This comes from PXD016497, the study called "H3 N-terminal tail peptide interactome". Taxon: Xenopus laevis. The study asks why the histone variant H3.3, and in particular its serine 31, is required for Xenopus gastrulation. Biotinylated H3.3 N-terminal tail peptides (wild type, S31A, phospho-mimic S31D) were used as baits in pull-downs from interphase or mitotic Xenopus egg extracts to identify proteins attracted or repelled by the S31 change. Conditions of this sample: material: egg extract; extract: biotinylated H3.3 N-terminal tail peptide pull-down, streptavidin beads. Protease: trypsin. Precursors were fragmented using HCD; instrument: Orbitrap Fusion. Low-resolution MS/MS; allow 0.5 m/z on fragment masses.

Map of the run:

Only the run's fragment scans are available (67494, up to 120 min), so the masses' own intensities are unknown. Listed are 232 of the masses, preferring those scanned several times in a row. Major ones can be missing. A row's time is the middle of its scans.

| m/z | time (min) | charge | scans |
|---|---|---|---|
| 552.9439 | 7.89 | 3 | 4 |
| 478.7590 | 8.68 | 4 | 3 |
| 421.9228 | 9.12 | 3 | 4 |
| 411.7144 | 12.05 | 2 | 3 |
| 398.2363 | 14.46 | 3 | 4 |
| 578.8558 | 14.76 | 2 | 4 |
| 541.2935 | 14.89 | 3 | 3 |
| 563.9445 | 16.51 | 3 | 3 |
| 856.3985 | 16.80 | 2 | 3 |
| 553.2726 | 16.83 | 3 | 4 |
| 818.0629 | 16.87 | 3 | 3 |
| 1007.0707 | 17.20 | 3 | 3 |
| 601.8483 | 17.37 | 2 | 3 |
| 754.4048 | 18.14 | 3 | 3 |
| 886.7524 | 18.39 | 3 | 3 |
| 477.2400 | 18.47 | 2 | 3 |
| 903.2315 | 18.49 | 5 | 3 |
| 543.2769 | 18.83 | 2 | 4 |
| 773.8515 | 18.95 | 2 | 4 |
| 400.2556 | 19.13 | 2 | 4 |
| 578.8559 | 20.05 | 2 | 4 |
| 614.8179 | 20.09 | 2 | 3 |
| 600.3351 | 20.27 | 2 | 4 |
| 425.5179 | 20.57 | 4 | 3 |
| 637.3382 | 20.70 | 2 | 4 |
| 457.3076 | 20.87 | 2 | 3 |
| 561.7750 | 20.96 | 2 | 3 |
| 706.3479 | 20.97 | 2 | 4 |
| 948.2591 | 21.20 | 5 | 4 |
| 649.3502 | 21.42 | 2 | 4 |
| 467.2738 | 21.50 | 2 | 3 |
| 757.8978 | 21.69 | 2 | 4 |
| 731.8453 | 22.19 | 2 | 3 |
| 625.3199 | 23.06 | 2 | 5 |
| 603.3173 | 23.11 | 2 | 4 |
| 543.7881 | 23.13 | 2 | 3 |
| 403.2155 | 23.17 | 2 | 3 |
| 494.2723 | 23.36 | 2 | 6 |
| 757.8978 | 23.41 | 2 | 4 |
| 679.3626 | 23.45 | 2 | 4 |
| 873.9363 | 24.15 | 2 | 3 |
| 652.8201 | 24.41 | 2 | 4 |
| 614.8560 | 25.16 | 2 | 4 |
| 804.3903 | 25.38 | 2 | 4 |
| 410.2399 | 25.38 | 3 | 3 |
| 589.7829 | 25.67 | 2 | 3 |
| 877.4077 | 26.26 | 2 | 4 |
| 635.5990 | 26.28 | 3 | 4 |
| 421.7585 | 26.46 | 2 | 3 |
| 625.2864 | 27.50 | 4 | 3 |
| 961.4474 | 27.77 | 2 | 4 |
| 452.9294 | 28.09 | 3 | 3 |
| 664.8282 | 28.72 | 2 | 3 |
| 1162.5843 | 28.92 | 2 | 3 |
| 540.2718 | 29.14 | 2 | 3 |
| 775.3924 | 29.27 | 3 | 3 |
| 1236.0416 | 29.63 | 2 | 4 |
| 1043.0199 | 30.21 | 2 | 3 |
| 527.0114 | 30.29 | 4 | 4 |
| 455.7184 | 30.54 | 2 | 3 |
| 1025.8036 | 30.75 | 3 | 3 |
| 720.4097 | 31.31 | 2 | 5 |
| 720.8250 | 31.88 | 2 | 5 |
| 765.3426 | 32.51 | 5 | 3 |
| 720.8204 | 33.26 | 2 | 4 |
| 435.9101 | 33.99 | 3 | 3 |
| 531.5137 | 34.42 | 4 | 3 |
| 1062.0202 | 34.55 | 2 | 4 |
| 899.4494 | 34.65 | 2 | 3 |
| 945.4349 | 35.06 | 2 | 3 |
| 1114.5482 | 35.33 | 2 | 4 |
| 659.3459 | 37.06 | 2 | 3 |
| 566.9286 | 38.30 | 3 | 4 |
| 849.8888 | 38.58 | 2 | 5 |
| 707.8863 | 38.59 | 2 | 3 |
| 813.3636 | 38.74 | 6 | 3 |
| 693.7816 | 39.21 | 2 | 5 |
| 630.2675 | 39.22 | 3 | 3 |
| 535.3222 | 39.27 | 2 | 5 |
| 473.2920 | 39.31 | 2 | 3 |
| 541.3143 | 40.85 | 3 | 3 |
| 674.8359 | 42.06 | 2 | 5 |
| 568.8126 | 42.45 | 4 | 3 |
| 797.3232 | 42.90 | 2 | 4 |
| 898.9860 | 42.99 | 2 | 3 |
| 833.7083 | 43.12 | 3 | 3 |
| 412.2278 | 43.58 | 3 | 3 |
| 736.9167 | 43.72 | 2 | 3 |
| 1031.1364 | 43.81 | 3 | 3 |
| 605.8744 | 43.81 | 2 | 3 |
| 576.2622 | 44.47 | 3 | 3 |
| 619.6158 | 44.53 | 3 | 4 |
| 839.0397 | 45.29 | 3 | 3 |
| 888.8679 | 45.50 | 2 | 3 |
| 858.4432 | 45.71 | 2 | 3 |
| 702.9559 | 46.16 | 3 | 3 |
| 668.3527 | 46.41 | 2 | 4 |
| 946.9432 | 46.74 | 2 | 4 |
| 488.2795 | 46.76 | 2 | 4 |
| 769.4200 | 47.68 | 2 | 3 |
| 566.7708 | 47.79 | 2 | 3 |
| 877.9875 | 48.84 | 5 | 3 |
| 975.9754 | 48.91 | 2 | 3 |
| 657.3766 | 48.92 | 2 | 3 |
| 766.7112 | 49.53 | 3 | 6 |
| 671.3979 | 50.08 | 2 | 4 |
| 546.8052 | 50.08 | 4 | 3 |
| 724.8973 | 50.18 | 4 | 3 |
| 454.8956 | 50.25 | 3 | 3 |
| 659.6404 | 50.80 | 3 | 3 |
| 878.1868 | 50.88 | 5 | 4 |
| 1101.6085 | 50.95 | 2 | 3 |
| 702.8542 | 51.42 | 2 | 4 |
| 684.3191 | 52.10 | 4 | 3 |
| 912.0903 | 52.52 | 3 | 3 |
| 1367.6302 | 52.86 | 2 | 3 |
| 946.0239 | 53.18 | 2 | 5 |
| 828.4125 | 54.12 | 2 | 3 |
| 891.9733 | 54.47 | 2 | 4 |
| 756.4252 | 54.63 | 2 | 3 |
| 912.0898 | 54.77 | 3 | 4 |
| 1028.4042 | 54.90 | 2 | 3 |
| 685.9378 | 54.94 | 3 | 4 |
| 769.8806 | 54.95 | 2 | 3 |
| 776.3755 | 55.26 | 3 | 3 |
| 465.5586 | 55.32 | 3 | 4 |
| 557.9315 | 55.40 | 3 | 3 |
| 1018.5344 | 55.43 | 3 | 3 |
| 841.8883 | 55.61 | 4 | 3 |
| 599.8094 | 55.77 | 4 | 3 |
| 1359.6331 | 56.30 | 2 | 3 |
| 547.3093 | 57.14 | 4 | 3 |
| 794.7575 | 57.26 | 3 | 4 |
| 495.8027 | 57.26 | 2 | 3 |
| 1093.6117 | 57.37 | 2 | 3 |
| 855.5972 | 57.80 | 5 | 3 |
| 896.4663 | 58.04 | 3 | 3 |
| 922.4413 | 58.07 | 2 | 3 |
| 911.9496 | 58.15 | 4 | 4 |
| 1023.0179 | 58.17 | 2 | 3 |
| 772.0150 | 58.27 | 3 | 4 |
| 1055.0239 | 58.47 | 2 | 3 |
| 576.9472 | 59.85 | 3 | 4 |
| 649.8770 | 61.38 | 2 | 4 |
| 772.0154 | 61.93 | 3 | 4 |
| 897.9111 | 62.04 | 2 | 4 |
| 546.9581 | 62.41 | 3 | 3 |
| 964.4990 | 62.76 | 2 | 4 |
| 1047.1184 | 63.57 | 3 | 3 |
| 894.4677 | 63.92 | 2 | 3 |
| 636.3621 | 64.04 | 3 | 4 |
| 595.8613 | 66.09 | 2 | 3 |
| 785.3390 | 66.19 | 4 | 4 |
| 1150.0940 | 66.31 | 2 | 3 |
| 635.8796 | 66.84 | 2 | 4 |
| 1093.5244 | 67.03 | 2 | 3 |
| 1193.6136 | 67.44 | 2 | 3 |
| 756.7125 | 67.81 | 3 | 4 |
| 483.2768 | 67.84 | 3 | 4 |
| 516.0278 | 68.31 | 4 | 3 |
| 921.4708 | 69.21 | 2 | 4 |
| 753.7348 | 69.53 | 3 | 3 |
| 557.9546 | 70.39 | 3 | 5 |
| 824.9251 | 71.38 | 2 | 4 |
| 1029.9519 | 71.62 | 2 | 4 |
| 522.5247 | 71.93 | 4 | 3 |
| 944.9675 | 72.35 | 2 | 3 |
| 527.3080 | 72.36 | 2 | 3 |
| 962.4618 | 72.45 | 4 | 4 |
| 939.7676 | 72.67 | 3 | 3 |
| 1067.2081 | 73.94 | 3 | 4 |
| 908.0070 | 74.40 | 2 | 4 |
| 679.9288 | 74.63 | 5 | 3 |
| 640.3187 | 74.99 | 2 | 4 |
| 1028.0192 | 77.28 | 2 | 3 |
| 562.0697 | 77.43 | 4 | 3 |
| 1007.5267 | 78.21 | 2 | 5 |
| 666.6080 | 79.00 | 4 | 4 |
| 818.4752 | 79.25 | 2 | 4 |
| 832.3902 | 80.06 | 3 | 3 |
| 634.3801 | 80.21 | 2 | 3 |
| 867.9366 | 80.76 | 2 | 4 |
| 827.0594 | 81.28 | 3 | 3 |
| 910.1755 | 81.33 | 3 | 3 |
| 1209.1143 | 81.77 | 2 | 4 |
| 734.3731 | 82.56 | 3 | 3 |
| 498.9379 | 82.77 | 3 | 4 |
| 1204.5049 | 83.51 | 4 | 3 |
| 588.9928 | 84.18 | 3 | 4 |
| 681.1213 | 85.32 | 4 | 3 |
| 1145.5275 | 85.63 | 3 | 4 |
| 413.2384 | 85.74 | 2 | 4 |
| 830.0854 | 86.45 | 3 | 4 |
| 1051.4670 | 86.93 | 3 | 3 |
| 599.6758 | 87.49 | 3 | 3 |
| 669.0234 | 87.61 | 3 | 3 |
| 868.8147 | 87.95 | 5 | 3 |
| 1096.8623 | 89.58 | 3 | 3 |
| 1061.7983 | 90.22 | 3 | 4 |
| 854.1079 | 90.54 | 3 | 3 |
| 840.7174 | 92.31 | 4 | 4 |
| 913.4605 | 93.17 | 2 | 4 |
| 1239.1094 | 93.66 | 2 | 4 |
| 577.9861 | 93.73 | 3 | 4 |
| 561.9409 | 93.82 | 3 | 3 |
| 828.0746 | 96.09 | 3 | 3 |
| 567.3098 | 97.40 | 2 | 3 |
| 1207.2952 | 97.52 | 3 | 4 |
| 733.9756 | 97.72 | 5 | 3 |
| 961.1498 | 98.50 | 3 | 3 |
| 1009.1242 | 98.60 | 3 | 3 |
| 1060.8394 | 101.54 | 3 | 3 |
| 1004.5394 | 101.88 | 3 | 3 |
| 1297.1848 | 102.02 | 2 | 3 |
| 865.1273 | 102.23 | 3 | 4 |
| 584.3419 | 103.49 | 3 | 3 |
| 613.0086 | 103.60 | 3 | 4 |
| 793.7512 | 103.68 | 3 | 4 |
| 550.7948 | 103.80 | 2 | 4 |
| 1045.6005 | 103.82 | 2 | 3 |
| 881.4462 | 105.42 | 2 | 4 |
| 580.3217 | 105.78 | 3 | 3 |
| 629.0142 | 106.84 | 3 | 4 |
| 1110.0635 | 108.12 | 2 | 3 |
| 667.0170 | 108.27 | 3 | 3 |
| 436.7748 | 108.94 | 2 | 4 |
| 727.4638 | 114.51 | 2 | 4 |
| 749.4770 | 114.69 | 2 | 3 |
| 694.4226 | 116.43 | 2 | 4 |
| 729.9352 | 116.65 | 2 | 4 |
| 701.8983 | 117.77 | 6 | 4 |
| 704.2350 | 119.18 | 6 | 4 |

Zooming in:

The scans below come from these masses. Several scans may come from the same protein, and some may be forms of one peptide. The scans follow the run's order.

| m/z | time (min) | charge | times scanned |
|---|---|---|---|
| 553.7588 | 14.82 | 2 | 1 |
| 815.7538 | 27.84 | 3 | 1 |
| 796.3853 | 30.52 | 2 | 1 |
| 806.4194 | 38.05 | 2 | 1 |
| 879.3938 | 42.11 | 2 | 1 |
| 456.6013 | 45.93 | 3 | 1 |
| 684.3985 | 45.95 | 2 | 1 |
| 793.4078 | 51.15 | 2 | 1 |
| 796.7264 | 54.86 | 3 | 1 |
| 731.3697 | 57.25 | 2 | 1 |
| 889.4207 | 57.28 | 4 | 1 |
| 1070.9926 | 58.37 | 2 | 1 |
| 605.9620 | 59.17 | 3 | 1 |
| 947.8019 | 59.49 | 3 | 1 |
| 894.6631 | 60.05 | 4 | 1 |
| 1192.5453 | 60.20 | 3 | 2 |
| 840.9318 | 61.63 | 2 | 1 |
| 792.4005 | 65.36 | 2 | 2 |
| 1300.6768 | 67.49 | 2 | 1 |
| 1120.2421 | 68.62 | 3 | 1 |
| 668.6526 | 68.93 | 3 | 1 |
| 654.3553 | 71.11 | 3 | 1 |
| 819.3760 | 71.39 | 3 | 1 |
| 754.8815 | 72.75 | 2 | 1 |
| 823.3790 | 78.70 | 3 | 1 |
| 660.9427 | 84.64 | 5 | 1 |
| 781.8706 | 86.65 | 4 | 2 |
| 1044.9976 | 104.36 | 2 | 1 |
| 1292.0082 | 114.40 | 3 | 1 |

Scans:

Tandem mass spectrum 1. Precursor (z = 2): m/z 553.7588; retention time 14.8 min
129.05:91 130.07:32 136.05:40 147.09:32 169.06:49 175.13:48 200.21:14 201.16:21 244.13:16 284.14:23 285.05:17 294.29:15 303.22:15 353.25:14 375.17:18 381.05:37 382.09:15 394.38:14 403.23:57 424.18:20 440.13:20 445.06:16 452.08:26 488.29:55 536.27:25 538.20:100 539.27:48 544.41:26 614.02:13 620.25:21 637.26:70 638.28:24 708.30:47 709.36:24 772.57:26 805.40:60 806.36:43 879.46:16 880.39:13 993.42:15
Candidate peptides:
- EGDPAVYAER, 99%
From: Testin (tes, Q7ZXE9)
Annotation: y1 175.13, y3 375.17, y4 538.20, y5 637.26, y6 708.30, y7 805.40, y7(2+) 403.23, y5-NH3 620.25, y7-H2O(2+) 394.38, b2-H2O 169.06, b3-H2O 284.14, b4-H2O 381.05, b5-H2O 452.08, imm. Y 136.05, y4 13C 539.27, y5 13C 638.28, y6 13C 709.36

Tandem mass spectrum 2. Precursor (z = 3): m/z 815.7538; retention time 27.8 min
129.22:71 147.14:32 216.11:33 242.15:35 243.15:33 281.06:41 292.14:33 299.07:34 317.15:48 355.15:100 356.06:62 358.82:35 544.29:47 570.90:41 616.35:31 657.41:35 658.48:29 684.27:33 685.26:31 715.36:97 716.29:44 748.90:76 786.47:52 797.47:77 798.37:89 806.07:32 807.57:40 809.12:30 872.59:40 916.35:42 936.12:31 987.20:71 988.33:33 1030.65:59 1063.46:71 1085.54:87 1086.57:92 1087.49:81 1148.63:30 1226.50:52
Candidate peptides: no peptide assigned

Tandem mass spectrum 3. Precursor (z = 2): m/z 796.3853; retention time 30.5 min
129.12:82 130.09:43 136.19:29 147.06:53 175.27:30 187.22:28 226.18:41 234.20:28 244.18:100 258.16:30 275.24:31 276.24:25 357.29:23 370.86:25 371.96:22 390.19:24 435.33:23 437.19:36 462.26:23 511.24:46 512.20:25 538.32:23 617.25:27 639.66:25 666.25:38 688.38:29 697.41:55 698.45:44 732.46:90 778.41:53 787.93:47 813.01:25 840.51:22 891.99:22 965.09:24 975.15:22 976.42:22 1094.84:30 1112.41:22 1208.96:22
Candidate peptides: no reliable match

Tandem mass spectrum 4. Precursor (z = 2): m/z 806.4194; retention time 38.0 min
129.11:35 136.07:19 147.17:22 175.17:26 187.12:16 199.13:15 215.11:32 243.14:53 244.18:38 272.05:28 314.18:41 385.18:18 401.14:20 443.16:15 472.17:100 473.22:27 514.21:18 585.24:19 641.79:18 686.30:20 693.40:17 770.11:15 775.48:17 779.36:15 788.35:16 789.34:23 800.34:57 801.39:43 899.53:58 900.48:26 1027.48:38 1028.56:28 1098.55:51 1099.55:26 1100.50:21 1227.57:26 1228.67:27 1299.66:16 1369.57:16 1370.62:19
Candidate peptides:
- LEAAEAQVNTLPAER, 99%
From: a variant or close relative of Glycylpeptide N-tetradecanoyltransferase (nmt1.L, Q7ZYT2)
Annotation: y1 175.17, y4 472.17, y6 686.30, y7 800.34, y7(2+) 401.14, y8 899.53, y9 1027.48, y10 1098.55, y11 1227.57, y13 1369.57, b2 243.14, b3 314.18, b4 385.18, b5 514.21, a2 215.11, b6 or y5 585.24, y4 13C 473.22, y8 13C 900.48, y9 13C 1028.56, y10 13C 1099.55

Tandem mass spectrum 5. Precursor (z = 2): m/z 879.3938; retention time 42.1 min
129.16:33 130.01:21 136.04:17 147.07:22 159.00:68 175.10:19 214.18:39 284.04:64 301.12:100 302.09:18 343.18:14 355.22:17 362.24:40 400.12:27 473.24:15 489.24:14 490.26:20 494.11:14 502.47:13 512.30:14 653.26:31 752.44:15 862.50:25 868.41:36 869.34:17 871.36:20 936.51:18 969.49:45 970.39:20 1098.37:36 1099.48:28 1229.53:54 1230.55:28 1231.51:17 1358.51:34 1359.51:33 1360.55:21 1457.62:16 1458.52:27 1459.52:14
Candidate peptides:
- WNVEMETSQYQGSAK, 99%
From: Protein IWS1 homolog A (iws1-a, Q6DE96)
Annotation: y1 147.07, y4 362.24, y5 490.26, y6 653.26, y8 868.41, y9 969.49, y10 1098.37, y11 1229.53, y12 1358.51, y13 1457.62, b2 301.12, b3 400.12, y1-H2O 129.16, y5-NH3 473.24, b2-NH3 284.04, b4-NH3 512.30, p-NH3(2+) 871.36, imm. Y 136.04, y8 13C 869.34, y9 13C 970.39, y10 13C 1099.48, y11 13C 1230.55, y12 13C 1359.51

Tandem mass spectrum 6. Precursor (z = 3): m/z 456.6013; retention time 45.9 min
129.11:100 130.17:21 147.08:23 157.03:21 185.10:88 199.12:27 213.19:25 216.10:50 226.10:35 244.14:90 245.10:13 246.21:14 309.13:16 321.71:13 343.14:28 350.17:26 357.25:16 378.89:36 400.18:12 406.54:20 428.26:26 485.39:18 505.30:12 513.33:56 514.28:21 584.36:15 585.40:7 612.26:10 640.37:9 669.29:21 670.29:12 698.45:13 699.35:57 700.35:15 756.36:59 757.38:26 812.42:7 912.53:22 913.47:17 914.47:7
Candidate peptides:
- NEVLGVGDVKLPK, 99%
From: Testin (tes, Q7ZXE9)
Annotation: y1 147.08, y3 357.25, y4 485.39, y5 584.36, y6 699.35, y6(2+) 350.17, y7 756.36, y7(2+) 378.89, y9 912.53, b3 343.14, b6 612.26, b7 669.29, y1-H2O 129.11, a2 216.10, y2-H2O or b2-H2O 226.10, y2 or b2 244.14, y8(2+) or a4 428.26, b5 or y10(2+) 513.33, y5 13C 585.40, b7 13C 670.29, y6 13C 700.35, y7 13C 757.38

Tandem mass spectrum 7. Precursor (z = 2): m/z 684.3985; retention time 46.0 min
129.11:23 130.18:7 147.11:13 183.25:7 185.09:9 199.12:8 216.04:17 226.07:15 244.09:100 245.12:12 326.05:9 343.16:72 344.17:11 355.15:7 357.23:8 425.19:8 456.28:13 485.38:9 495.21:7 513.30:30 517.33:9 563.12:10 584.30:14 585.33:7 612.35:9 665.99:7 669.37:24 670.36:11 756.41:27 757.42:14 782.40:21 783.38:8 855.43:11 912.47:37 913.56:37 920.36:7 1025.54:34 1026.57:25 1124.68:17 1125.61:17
Same neutral mass as scan 6, at another charge and at about the same time. The peaks in common include that scan's b3, b6, b7, y1, y3, y4, y7 and y9.
Candidate peptides:
- NEVLGVGDVKLPK, 99%
From: Testin (tes, Q7ZXE9)
Annotation: y1 147.11, y3 357.23, y4 485.38, y7 756.41, y8 855.43, y9 912.47, y10 1025.54, y11 1124.68, b3 343.16, b4 456.28, b5 513.30, b6 612.35, b7 669.37, y1-H2O 129.11, b2-H2O 226.07, b3-NH3 326.05, b5-H2O 495.21, a2 216.04, b2 or y2 244.09, y11(2+) or b11(2+) 563.12, y5 or a6 584.30, b7 13C 670.36, y7 13C 757.42, y10 13C 1026.57

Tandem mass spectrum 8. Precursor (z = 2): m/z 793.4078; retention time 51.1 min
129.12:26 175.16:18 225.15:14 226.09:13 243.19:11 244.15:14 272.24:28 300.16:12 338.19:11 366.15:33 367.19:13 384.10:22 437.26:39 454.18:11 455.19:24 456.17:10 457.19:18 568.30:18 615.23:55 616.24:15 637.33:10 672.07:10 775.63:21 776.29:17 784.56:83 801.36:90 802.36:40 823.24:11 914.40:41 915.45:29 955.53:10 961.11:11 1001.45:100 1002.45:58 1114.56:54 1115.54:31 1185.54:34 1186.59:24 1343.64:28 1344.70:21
Candidate peptides:
- QNGTALSIWGTGQPR, 99%
From: GDP-L-fucose synthase (LOC398450, Q32N37)
Annotation: y1 175.16, y2 272.24, y4 457.19, y6 615.23, y7 801.36, y8 914.40, y9 1001.45, y10 1114.56, y11 1185.54, y13 1343.64, b2 243.19, b3 300.16, b2-H2O 225.15, b4-NH3 384.10, b5-H2O 454.18, b5-NH3 455.19, b6-NH3 568.30, p-H2O(2+) 784.56, y6 13C 616.24, y7 13C 802.36, y8 13C 915.45, y9 13C 1002.45, y10 13C 1115.54, y13 13C 1344.70

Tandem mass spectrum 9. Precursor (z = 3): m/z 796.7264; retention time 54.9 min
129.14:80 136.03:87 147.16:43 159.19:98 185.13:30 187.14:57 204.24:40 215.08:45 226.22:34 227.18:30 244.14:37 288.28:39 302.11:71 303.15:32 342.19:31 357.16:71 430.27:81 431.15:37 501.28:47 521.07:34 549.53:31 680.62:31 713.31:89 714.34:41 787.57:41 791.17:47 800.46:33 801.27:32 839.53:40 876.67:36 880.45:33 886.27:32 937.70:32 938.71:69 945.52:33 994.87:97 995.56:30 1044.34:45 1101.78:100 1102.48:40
Candidate peptides:
- SVDVIDIDIADRSQVEHADYK, 90%
From: Phosphatidylinositol transfer protein beta isoform (pitpnb.S, Q6INB2)
Annotation: y1 147.16, y15(2+) 880.45, y17(2+) 994.87, y18(2+) 1044.34, y19(2+) 1101.78, b2 187.14, b3 302.11, y1-H2O 129.14, a2 159.19, imm. Y 136.03

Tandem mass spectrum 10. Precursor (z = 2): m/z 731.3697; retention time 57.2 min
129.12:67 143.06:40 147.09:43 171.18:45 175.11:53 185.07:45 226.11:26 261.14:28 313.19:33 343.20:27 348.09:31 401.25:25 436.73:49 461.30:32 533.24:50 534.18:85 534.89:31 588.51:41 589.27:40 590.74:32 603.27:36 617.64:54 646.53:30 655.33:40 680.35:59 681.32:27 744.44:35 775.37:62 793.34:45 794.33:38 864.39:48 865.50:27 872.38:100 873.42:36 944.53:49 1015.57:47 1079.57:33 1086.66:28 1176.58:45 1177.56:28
Candidate peptides:
- GLDPSQALFGSQNK, 99%
From: G-patch domain-containing protein (gpatch1.L, A0A974D322)
Annotation: y1 147.09, y2 261.14, y5 533.24, y6 680.35, y7 793.34, y8 864.39, y10 1079.57, y11 1176.58, y12(2+) 646.53, b2 171.18, y1-H2O 129.12, a2 143.06, y6 13C 681.32, y8 13C 865.50, y11 13C 1177.56

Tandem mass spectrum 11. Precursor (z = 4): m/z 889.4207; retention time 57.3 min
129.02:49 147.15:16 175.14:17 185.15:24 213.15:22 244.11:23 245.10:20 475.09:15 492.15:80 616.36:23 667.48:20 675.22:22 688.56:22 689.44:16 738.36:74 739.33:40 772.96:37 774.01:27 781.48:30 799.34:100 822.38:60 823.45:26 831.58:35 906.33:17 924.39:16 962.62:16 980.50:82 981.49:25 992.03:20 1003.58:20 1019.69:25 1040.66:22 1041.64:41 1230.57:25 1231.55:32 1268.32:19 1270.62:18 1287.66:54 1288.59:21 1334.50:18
Candidate peptides: none found

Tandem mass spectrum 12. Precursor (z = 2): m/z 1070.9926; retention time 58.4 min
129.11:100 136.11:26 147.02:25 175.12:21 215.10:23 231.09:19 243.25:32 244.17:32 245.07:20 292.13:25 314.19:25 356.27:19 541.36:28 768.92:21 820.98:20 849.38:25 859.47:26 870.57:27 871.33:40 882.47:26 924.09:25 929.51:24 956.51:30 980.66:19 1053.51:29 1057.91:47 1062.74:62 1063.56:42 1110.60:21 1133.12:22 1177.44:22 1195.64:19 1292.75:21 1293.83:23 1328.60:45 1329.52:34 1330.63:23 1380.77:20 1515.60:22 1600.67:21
Candidate peptides:
- LEASPESVSEDDTGTFESLK, 90%
From: Biotin--protein ligase (hlcs.L, A0A1L8HCG6)
Annotation: y1 147.02, y12 1328.60, y16(2+) 871.33, b2 243.25, b3 314.19, y1-H2O 129.11, a2 215.10, y8 or b9-H2O 882.47, y12 13C 1329.52

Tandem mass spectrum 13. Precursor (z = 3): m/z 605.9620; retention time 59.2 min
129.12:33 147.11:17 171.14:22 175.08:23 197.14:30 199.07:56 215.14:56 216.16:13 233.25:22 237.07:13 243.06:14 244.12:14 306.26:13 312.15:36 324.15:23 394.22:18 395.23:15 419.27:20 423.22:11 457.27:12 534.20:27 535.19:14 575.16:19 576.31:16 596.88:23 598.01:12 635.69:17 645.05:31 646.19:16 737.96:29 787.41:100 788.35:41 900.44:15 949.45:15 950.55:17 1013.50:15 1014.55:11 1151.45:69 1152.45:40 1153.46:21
Candidate peptides:
- EIVSVHPDGNSFDMLR, 90%
From: Biotin--protein ligase (hlcs.L, A0A1L8HCG6)
Annotation: y1 175.08, y3 419.27, y4 534.20, y10 1151.45, y11(2+) 645.05, y13(2+) 737.96, y14(2+) 787.41, b2 243.06, b3-H2O 324.15, a2 215.14, y10 13C 1152.45

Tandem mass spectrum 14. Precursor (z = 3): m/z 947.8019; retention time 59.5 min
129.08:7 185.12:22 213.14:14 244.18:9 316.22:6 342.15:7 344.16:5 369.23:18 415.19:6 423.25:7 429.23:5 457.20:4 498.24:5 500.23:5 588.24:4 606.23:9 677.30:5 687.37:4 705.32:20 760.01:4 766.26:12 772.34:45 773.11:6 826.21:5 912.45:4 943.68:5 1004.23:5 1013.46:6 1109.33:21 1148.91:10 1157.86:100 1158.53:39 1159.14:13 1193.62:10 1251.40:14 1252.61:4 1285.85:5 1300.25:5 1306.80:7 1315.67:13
Candidate peptides:
- IVEDAPPIDLQAEAQHTTGEVEEPPR, 99%
From: DNA-directed RNA polymerase subunit beta (polr2b.S, A0A8J0TUS0)
Annotation: y3 369.23, y4 498.24, y8 912.45, y9 1013.46, y11 1251.40, y15(2+) 826.21, y18(2+) 1004.23, y20(2+) 1109.33, y21(2+) 1157.86, y21(3+) 772.34, b2 213.14, b3 342.15, b4 457.20, b24(2+) 1285.85, b7-NH3 705.32, b13-H2O(2+) 687.37, a4 429.23, a5 500.23, a2 or y3(2+) 185.12, y21-H2O(2+) or y21-NH3(2+) 1148.91

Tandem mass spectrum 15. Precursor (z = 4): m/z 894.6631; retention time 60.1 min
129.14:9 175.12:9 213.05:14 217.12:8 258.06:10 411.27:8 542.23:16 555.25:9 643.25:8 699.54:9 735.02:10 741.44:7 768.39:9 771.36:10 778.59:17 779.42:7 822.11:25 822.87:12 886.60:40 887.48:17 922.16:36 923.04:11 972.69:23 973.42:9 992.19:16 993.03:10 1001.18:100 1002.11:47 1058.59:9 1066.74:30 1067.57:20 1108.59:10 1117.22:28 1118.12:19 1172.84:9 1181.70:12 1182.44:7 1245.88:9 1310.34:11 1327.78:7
Candidate peptides:
- TDPDLTQSVEQETMGTAESSAASDKVEEVEVHR, 99%
From: Biotin--protein ligase (hlcs.L, A0A1L8HCG6)
Annotation: y1 175.12, y3 411.27, y6 768.39, y12(2+) 699.54, y13(2+) 735.02, y14(2+) 778.59, y15(2+) 822.11, y16(2+) 886.60, y17(2+) 922.16, y18(2+) 972.69, y19(2+) 1001.18, y20(2+) 1066.74, y21(2+) 1117.22, y22(2+) 1181.70, y23(2+) 1245.88, y24(2+) 1310.34, b2 217.12, b5 542.23, b6 643.25, b7 771.36, y19-H2O(2+) 992.19

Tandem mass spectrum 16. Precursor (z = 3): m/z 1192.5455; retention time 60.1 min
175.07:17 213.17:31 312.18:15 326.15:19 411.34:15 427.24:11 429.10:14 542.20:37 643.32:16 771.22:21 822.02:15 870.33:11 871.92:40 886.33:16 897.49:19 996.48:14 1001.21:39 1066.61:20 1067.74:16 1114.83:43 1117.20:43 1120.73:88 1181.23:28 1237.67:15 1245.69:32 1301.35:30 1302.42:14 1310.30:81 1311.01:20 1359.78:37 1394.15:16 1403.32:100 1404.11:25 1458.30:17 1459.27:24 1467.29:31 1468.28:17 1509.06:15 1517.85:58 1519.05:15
Same neutral mass as scan 15, in a different charge state and at about the same time. The peaks in common include that scan's y3, y15(2+), y16(2+), y19(2+), y20(2+), y21(2+), y23(2+) and y24(2+).
Candidate peptides:
- TDPDLTQSVEQETMGTAESSAASDKVEEVEVHR, 99%
From: Biotin--protein ligase (hlcs.L, A0A1L8HCG6)
Annotation: y1 175.07, y2 312.18, y3 411.34, y7 897.49, y8 996.48, y15(2+) 822.02, y16(2+) 886.33, y19(2+) 1001.21, y20(2+) 1066.61, y21(2+) 1117.20, y23(2+) 1245.69, y24(2+) 1310.30, y25(2+) 1359.78, y26(2+) 1403.32, y27(2+) 1467.29, y28(2+) 1517.85, y31(3+) 1120.73, b4 429.10, b5 542.20, b6 643.32, b7 771.22, y26-H2O(2+) 1394.15, y27-H2O(2+) 1458.30

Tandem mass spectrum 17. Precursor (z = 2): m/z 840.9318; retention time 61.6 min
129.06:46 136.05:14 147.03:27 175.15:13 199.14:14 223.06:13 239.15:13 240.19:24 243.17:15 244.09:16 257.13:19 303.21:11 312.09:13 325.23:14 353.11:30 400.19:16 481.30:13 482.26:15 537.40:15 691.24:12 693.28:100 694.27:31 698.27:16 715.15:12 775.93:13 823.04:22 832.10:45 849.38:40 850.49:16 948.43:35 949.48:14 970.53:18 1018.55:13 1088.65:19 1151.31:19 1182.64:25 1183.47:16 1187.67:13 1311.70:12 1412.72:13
Candidate peptides:
- QQLESFVGVPSSQFK, 99%
From: Ubiquitin carboxyl-terminal hydrolase 47 (usp47, Q5U252)
Annotation: y1 147.03, y6 693.28, y8 849.38, y9 948.43, y11 1182.64, y12 1311.70, b2 257.13, y1-H2O 129.06, b2-H2O 239.15, b3-NH3 353.11, b4-H2O 481.30, b4-NH3 482.26, b6-H2O 715.15, p-H2O(2+) 832.10, y6 13C 694.27, y8 13C 850.49, y9 13C 949.48, y11 13C 1183.47

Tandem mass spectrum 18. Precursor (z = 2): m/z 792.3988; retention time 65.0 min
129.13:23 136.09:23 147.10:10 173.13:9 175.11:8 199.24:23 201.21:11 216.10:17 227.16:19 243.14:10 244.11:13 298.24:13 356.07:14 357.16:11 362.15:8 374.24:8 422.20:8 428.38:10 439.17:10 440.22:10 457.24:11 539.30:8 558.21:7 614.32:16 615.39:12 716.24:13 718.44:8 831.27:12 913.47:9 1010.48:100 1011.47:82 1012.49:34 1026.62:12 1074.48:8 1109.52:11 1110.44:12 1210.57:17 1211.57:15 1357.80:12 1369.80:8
Candidate peptides:
- TNSATVPVLCYYPR, 90%
From: Zona pellucida sperm-binding protein 3 (LOC108703555, A0A8J0U2G9)
Annotation: y1 175.11, y7 913.47, y8 1010.48, y9 1109.52, y10 1210.57, b2 216.10, b4 374.24, b4-H2O 356.07, b5-H2O or y7(2+) 457.24, imm. Y 136.09, y8 13C 1011.47, y10 13C 1211.57

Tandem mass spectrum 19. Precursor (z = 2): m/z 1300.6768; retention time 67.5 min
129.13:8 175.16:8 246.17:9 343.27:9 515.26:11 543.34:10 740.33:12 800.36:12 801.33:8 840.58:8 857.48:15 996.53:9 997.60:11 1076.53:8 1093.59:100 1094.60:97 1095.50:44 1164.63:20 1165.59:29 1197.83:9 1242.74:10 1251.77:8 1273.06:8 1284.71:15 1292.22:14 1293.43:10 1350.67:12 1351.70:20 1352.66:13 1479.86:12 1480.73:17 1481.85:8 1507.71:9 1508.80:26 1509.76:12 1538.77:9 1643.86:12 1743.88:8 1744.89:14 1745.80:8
Candidate peptides:
- KDVSINTVTYEWAPPVQNQALAR, 99%
From: Testin (tes, Q7ZXE9)
Annotation: y1 175.16, y2 246.17, y7 800.36, y9 996.53, y10 1093.59, y11 1164.63, y12 1350.67, y13 1479.86, y15 1743.88, b3 343.27, b5 543.34, b8 857.48, b13 1507.71, y10-NH3 1076.53, b8-NH3 840.58, a5 515.26, b7-H2O or y13(2+) 740.33, y7 13C 801.33

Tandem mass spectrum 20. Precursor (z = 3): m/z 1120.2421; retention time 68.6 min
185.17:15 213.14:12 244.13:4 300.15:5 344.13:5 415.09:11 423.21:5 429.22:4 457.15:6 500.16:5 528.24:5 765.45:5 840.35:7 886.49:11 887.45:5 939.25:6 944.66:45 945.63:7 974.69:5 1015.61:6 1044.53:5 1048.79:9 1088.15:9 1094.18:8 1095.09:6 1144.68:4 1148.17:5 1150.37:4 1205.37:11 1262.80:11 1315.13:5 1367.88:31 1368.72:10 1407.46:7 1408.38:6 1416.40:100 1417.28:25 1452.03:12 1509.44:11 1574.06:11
Against scan 14, the neutral mass is about 517.32 Da heavier. Recurring here: scan 14's b2 and b4. Shifted by that mass, divided by the ion's charge: scan 14's y3 to 886.49 (y7 here), y4 to 1015.61 (y8 here), y20(2+) to 1367.88 (y24(2+) here), y21(2+) to 1416.40 (y25(2+) here), y21(3+) to 944.66 (y25(3+) here).
Candidate peptides:
- IVEDAPPIDLQAEAQHTTGEVEEPPRYLLK, 90%
From: DNA-directed RNA polymerase subunit beta (polr2b.S, A0A8J0TUS0)
Annotation: y7 886.49, y8 1015.61, y9 1144.68, y18(2+) 1048.79, y21(2+) 1205.37, y24(2+) 1367.88, y25(2+) 1416.40, y25(3+) 944.66, y26(2+) 1452.03, y27(2+) 1509.44, y28(2+) 1574.06, b2 213.14, b4 457.15, b5 528.24, y25-H2O(2+) 1407.46, a2 185.17, a4 429.22, y22(2+) or b12 1262.80, y7 13C 887.45

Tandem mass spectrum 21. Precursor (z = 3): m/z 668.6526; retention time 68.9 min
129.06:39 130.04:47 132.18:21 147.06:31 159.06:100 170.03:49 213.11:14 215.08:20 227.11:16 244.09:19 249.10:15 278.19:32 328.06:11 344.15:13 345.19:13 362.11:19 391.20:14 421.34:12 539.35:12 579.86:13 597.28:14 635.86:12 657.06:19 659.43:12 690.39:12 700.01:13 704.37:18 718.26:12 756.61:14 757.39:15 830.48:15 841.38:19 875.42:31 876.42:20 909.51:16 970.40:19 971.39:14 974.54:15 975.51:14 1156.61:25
Candidate peptides:
- WGTFNELWEHNQAIMK, 99%
From: Endothelin-converting enzyme 1 (ece1.S, A0A8J1LAP2)
Annotation: y1 147.06, y2 278.19, y3 391.20, y6 704.37, y7 841.38, y7(2+) 421.34, y8 970.40, y9 1156.61, y11(2+) 700.01, y13(2+) 830.48, y15(2+) 909.51, b2 244.09, b3 345.19, y1-H2O 129.06, y1-NH3 130.04, b6-NH3 718.26, imm. W 159.06, y8 13C 971.39

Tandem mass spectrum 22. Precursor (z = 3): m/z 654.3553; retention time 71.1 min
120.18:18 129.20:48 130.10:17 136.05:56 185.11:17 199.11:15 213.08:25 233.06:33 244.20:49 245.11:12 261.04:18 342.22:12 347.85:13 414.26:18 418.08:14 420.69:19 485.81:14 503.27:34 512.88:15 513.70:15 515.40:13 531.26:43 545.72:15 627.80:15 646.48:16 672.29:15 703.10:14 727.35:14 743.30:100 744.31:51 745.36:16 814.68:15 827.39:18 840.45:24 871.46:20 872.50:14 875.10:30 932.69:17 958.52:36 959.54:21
Candidate peptides:
- RFNIPDPYSGSTLVGLPK, 99%
From: G-patch domain-containing protein (gpatch1.L, A0A974D322)
Annotation: y2 244.20, y4 414.26, y7 727.35, y9 871.46, y10 958.52, b3 418.08, b4 531.26, b6 743.30, b7 840.45, b7(2+) 420.69, b9(2+) 545.72, a4 503.27, a1 or y1-H2O 129.20, imm. F 120.18, imm. Y 136.05, b6 13C 744.31, y9 13C 872.50, y10 13C 959.54

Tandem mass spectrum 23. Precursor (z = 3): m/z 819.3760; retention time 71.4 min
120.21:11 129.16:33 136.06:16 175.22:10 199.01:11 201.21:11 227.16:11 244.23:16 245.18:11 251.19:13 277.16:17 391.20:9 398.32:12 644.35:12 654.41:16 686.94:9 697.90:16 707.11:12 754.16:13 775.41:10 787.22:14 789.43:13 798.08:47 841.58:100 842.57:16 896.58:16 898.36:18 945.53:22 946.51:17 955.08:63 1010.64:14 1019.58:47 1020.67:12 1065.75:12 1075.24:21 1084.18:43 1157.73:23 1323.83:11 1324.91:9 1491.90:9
Candidate peptides:
- AAFEENLSSLSWMDDETRGAAR, 99%
From: Endothelin-converting enzyme 1 (ece1.S, A0A8J1LAP2)
Annotation: y1 175.22, y11(2+) 654.41, y12(2+) 697.90, y13(2+) 754.16, y14(2+) 798.08, y15(2+) 841.58, y16(2+) 898.36, y17(2+) 955.08, y18(2+) 1019.58, y19(2+) 1084.18, y20(2+) 1157.73, b7 775.41, y18-H2O(2+) 1010.64, b6-H2O 644.35, a4 391.20, imm. F 120.21

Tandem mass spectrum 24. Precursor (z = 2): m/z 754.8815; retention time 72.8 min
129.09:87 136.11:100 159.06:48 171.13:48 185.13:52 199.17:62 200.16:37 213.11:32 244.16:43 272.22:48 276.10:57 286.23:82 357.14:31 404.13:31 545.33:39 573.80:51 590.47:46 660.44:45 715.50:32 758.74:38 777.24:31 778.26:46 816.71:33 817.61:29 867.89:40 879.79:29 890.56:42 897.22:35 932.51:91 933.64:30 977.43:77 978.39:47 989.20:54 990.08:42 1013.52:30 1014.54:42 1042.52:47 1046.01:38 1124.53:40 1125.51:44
Candidate peptides:
- LGDVFSIEASVDTR, 99%
From: Zona pellucida sperm-binding protein 3 (LOC108703555, A0A8J0U2G9)
Annotation: y2 276.10, y7 777.24, y8 890.56, y9 977.43, y10 1124.53, b2 171.13, b3 286.23, b9 932.51, b9 13C 933.64, y9 13C 978.39

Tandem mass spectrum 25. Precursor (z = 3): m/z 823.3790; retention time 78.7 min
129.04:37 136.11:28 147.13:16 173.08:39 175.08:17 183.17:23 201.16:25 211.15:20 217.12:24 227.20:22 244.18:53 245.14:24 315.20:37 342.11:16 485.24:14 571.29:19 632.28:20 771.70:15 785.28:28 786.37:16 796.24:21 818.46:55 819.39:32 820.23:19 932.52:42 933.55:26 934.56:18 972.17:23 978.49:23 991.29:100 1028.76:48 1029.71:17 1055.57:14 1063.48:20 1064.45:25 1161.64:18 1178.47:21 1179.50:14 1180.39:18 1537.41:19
Candidate peptides:
- TVSRPEDFMDEDDLGEFGIAPK, 99%
From: G-patch domain-containing protein (gpatch1.L, A0A974D322)
Annotation: y1 147.13, y2 244.18, y3 315.20, y5 485.24, y6 632.28, y8 818.46, b2 201.16, b7 785.28, b8 932.52, b9 1063.48, b10 1178.47, y1-H2O 129.04, y2-NH3 227.20, b2-H2O 183.17, a2 173.08, y11 or b21(2+) 1161.64, b7 13C 786.37, y8 13C 819.39, b8 13C 933.55, b10 13C 1179.50

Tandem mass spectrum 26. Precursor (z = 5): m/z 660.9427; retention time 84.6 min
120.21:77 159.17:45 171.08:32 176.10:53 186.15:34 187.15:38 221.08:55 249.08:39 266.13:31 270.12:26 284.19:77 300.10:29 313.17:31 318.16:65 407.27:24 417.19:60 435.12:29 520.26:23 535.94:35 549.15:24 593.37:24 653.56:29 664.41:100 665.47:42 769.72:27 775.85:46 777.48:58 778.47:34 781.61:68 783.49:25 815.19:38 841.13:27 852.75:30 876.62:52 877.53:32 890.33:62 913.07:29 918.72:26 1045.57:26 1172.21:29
Candidate peptides:
- FTSVIPTNVFGPHDNFNIDDGHVLPGLIHK, 90%
From: GDP-L-fucose synthase (LOC398450, Q32N37)
Annotation: y2 284.19, y6 664.41, y7 777.48, y8 876.62, y10(2+) 535.94, y11(2+) 593.37, y21(3+) 781.61, y23(3+) 852.75, y25(3+) 918.72, b2 249.08, b4 435.12, y2-H2O 266.13, b3-H2O 318.16, b4-H2O 417.19, a2 221.08, a4 407.27, a5 520.26, imm. F 120.21, y6 13C 665.47, y7 13C 778.47, y8 13C 877.53

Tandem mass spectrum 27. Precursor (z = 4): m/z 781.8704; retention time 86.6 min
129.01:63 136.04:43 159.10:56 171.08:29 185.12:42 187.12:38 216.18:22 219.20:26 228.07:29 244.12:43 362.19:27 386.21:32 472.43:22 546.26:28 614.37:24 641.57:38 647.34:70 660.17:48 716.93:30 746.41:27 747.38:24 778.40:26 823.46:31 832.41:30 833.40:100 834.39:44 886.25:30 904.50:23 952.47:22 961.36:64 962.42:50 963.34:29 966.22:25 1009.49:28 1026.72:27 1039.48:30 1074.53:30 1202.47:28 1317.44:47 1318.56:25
Candidate peptides:
- LGGWSMTGPWDKDNFQETLQSVTAHYR, 90%
From: Endothelin-converting enzyme 1 (ece1.S, A0A8J1LAP2)
Annotation: y4 546.26, y5 647.34, y6 746.41, y7 833.40, y8 961.36, y9 1074.53, y17(2+) 1026.72, y23(3+) 904.50, b2 171.08, b3 228.07, a4 386.21, imm. Y 136.04, imm. W 159.10, y7 13C 834.39, y8 13C 962.42

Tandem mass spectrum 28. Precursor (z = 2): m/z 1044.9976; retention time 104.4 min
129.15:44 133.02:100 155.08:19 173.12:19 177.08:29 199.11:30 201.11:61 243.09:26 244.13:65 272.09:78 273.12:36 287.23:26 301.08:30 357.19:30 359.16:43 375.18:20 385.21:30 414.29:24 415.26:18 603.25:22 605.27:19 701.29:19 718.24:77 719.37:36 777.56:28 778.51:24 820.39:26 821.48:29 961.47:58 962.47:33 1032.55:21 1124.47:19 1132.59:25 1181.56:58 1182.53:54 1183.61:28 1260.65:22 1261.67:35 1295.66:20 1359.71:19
Candidate peptides:
- AEAIYDMIGYPNFIMDPK selected as M+1, 99%
From: Endothelin-converting enzyme 1 (ece1.S, A0A8J1LAP2)
Annotation: y3 359.16, y5 603.25, y8 961.47, y9 1124.47, y10 1181.56, b2 201.11, b3 272.09, b4 385.21, y1-H2O 129.15, a2 173.12, a4 357.19, y2 or a3 244.13, y8 13C 962.47, y10 13C 1182.53

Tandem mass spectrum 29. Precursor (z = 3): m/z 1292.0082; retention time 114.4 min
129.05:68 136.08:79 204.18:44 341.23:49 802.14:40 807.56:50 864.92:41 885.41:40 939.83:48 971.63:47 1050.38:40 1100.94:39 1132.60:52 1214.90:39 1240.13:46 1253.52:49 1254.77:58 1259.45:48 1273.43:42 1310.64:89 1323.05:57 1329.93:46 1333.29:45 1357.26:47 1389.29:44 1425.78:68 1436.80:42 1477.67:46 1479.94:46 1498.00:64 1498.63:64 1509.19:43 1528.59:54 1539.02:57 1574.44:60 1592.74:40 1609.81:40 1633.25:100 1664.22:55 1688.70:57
Candidate peptides: no reliable match

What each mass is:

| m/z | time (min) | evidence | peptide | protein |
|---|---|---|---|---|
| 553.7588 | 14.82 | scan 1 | EGDPAVYAER | tes |
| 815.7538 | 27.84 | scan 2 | unassigned | - |
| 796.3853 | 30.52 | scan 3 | unassigned | - |
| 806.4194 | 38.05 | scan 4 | LEAAEAQVNTLPAER | a variant or close relative of nmt1.L |
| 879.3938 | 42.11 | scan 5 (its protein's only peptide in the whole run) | WNVEMETSQYQGSAK | iws1-a (rests on one peptide) |
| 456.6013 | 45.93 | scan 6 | NEVLGVGDVKLPK | tes |
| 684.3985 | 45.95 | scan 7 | NEVLGVGDVKLPK | tes |
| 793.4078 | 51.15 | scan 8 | QNGTALSIWGTGQPR | GDP-L-fucose synthase (Q32N37) |
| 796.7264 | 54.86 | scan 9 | SVDVIDIDIADRSQVEHADYK | pitpnb.S |
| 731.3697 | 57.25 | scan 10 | GLDPSQALFGSQNK | gpatch1.L |
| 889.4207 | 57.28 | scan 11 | unassigned | - |
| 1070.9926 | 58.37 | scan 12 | LEASPESVSEDDTGTFESLK | hlcs.L |
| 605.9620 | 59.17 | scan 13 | EIVSVHPDGNSFDMLR | hlcs.L |
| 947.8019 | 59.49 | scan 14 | IVEDAPPIDLQAEAQHTTGEVEEPPR | polr2b.S |
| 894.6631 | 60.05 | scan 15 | TDPDLTQSVEQETMGTAESSAASDKVEEVEVHR | hlcs.L |
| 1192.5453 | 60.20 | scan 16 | TDPDLTQSVEQETMGTAESSAASDKVEEVEVHR | hlcs.L |
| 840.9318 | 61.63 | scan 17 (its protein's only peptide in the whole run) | QQLESFVGVPSSQFK | usp47 (rests on one peptide) |
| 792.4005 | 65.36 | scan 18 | TNSATVPVLCYYPR | Zona pellucida sperm-binding protein 3 (A0A8J0U2G9) |
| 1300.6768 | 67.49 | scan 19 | KDVSINTVTYEWAPPVQNQALAR | tes |
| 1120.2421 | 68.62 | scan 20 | IVEDAPPIDLQAEAQHTTGEVEEPPRYLLK | polr2b.S |
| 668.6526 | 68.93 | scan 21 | WGTFNELWEHNQAIMK | ece1.S |
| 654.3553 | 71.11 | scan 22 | RFNIPDPYSGSTLVGLPK | gpatch1.L |
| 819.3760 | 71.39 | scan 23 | AAFEENLSSLSWMDDETRGAAR | ece1.S |
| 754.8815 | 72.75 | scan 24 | LGDVFSIEASVDTR | Zona pellucida sperm-binding protein 3 (A0A8J0U2G9) |
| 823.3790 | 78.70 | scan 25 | TVSRPEDFMDEDDLGEFGIAPK | gpatch1.L |
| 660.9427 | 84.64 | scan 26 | FTSVIPTNVFGPHDNFNIDDGHVLPGLIHK | GDP-L-fucose synthase (Q32N37) |
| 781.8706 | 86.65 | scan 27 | LGGWSMTGPWDKDNFQETLQSVTAHYR | ece1.S |
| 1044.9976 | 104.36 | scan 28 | AEAIYDMIGYPNFIMDPK selected as M+1 | ece1.S |
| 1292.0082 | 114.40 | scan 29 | unassigned | - |

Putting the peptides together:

- Scans 1, 6, 7 and 19: 3 peptides of Testin (tes, Q7ZXE9). These scans cover residues 102-124, 184-196 and 245-254 of its 422 residues.
- Scans 8 and 26: 2 peptides of GDP-L-fucose synthase (LOC398450, Q32N37). These scans cover residues 180-209 and 215-229 of its 336 residues.
- Scans 10, 22 and 25: 3 peptides of G-patch domain-containing protein (gpatch1.L, A0A974D322). These scans cover residues 87-108, 240-253 and 616-633 of its 917 residues.
- Scans 12, 13, 15 and 16: 3 peptides of Biotin--protein ligase (hlcs.L, A0A1L8HCG6). These scans cover residues 199-231, 463-482 and 831-846 of its 853 residues.
- Scans 14 and 20: 2 peptides of DNA-directed RNA polymerase subunit beta (polr2b.S, A0A8J0TUS0). These scans cover residues 58-87 of its 1174 residues.
- Scans 18 and 24: 2 peptides of Zona pellucida sperm-binding protein 3 (LOC108703555, A0A8J0U2G9). These scans cover residues 159-172 and 220-233 of its 447 residues.
- Scans 21, 23, 27 and 28: 4 peptides of Endothelin-converting enzyme 1 (ece1.S, A0A8J1LAP2). These scans cover residues 62-77, 123-149, 389-410 and 413-430 of its 686 residues.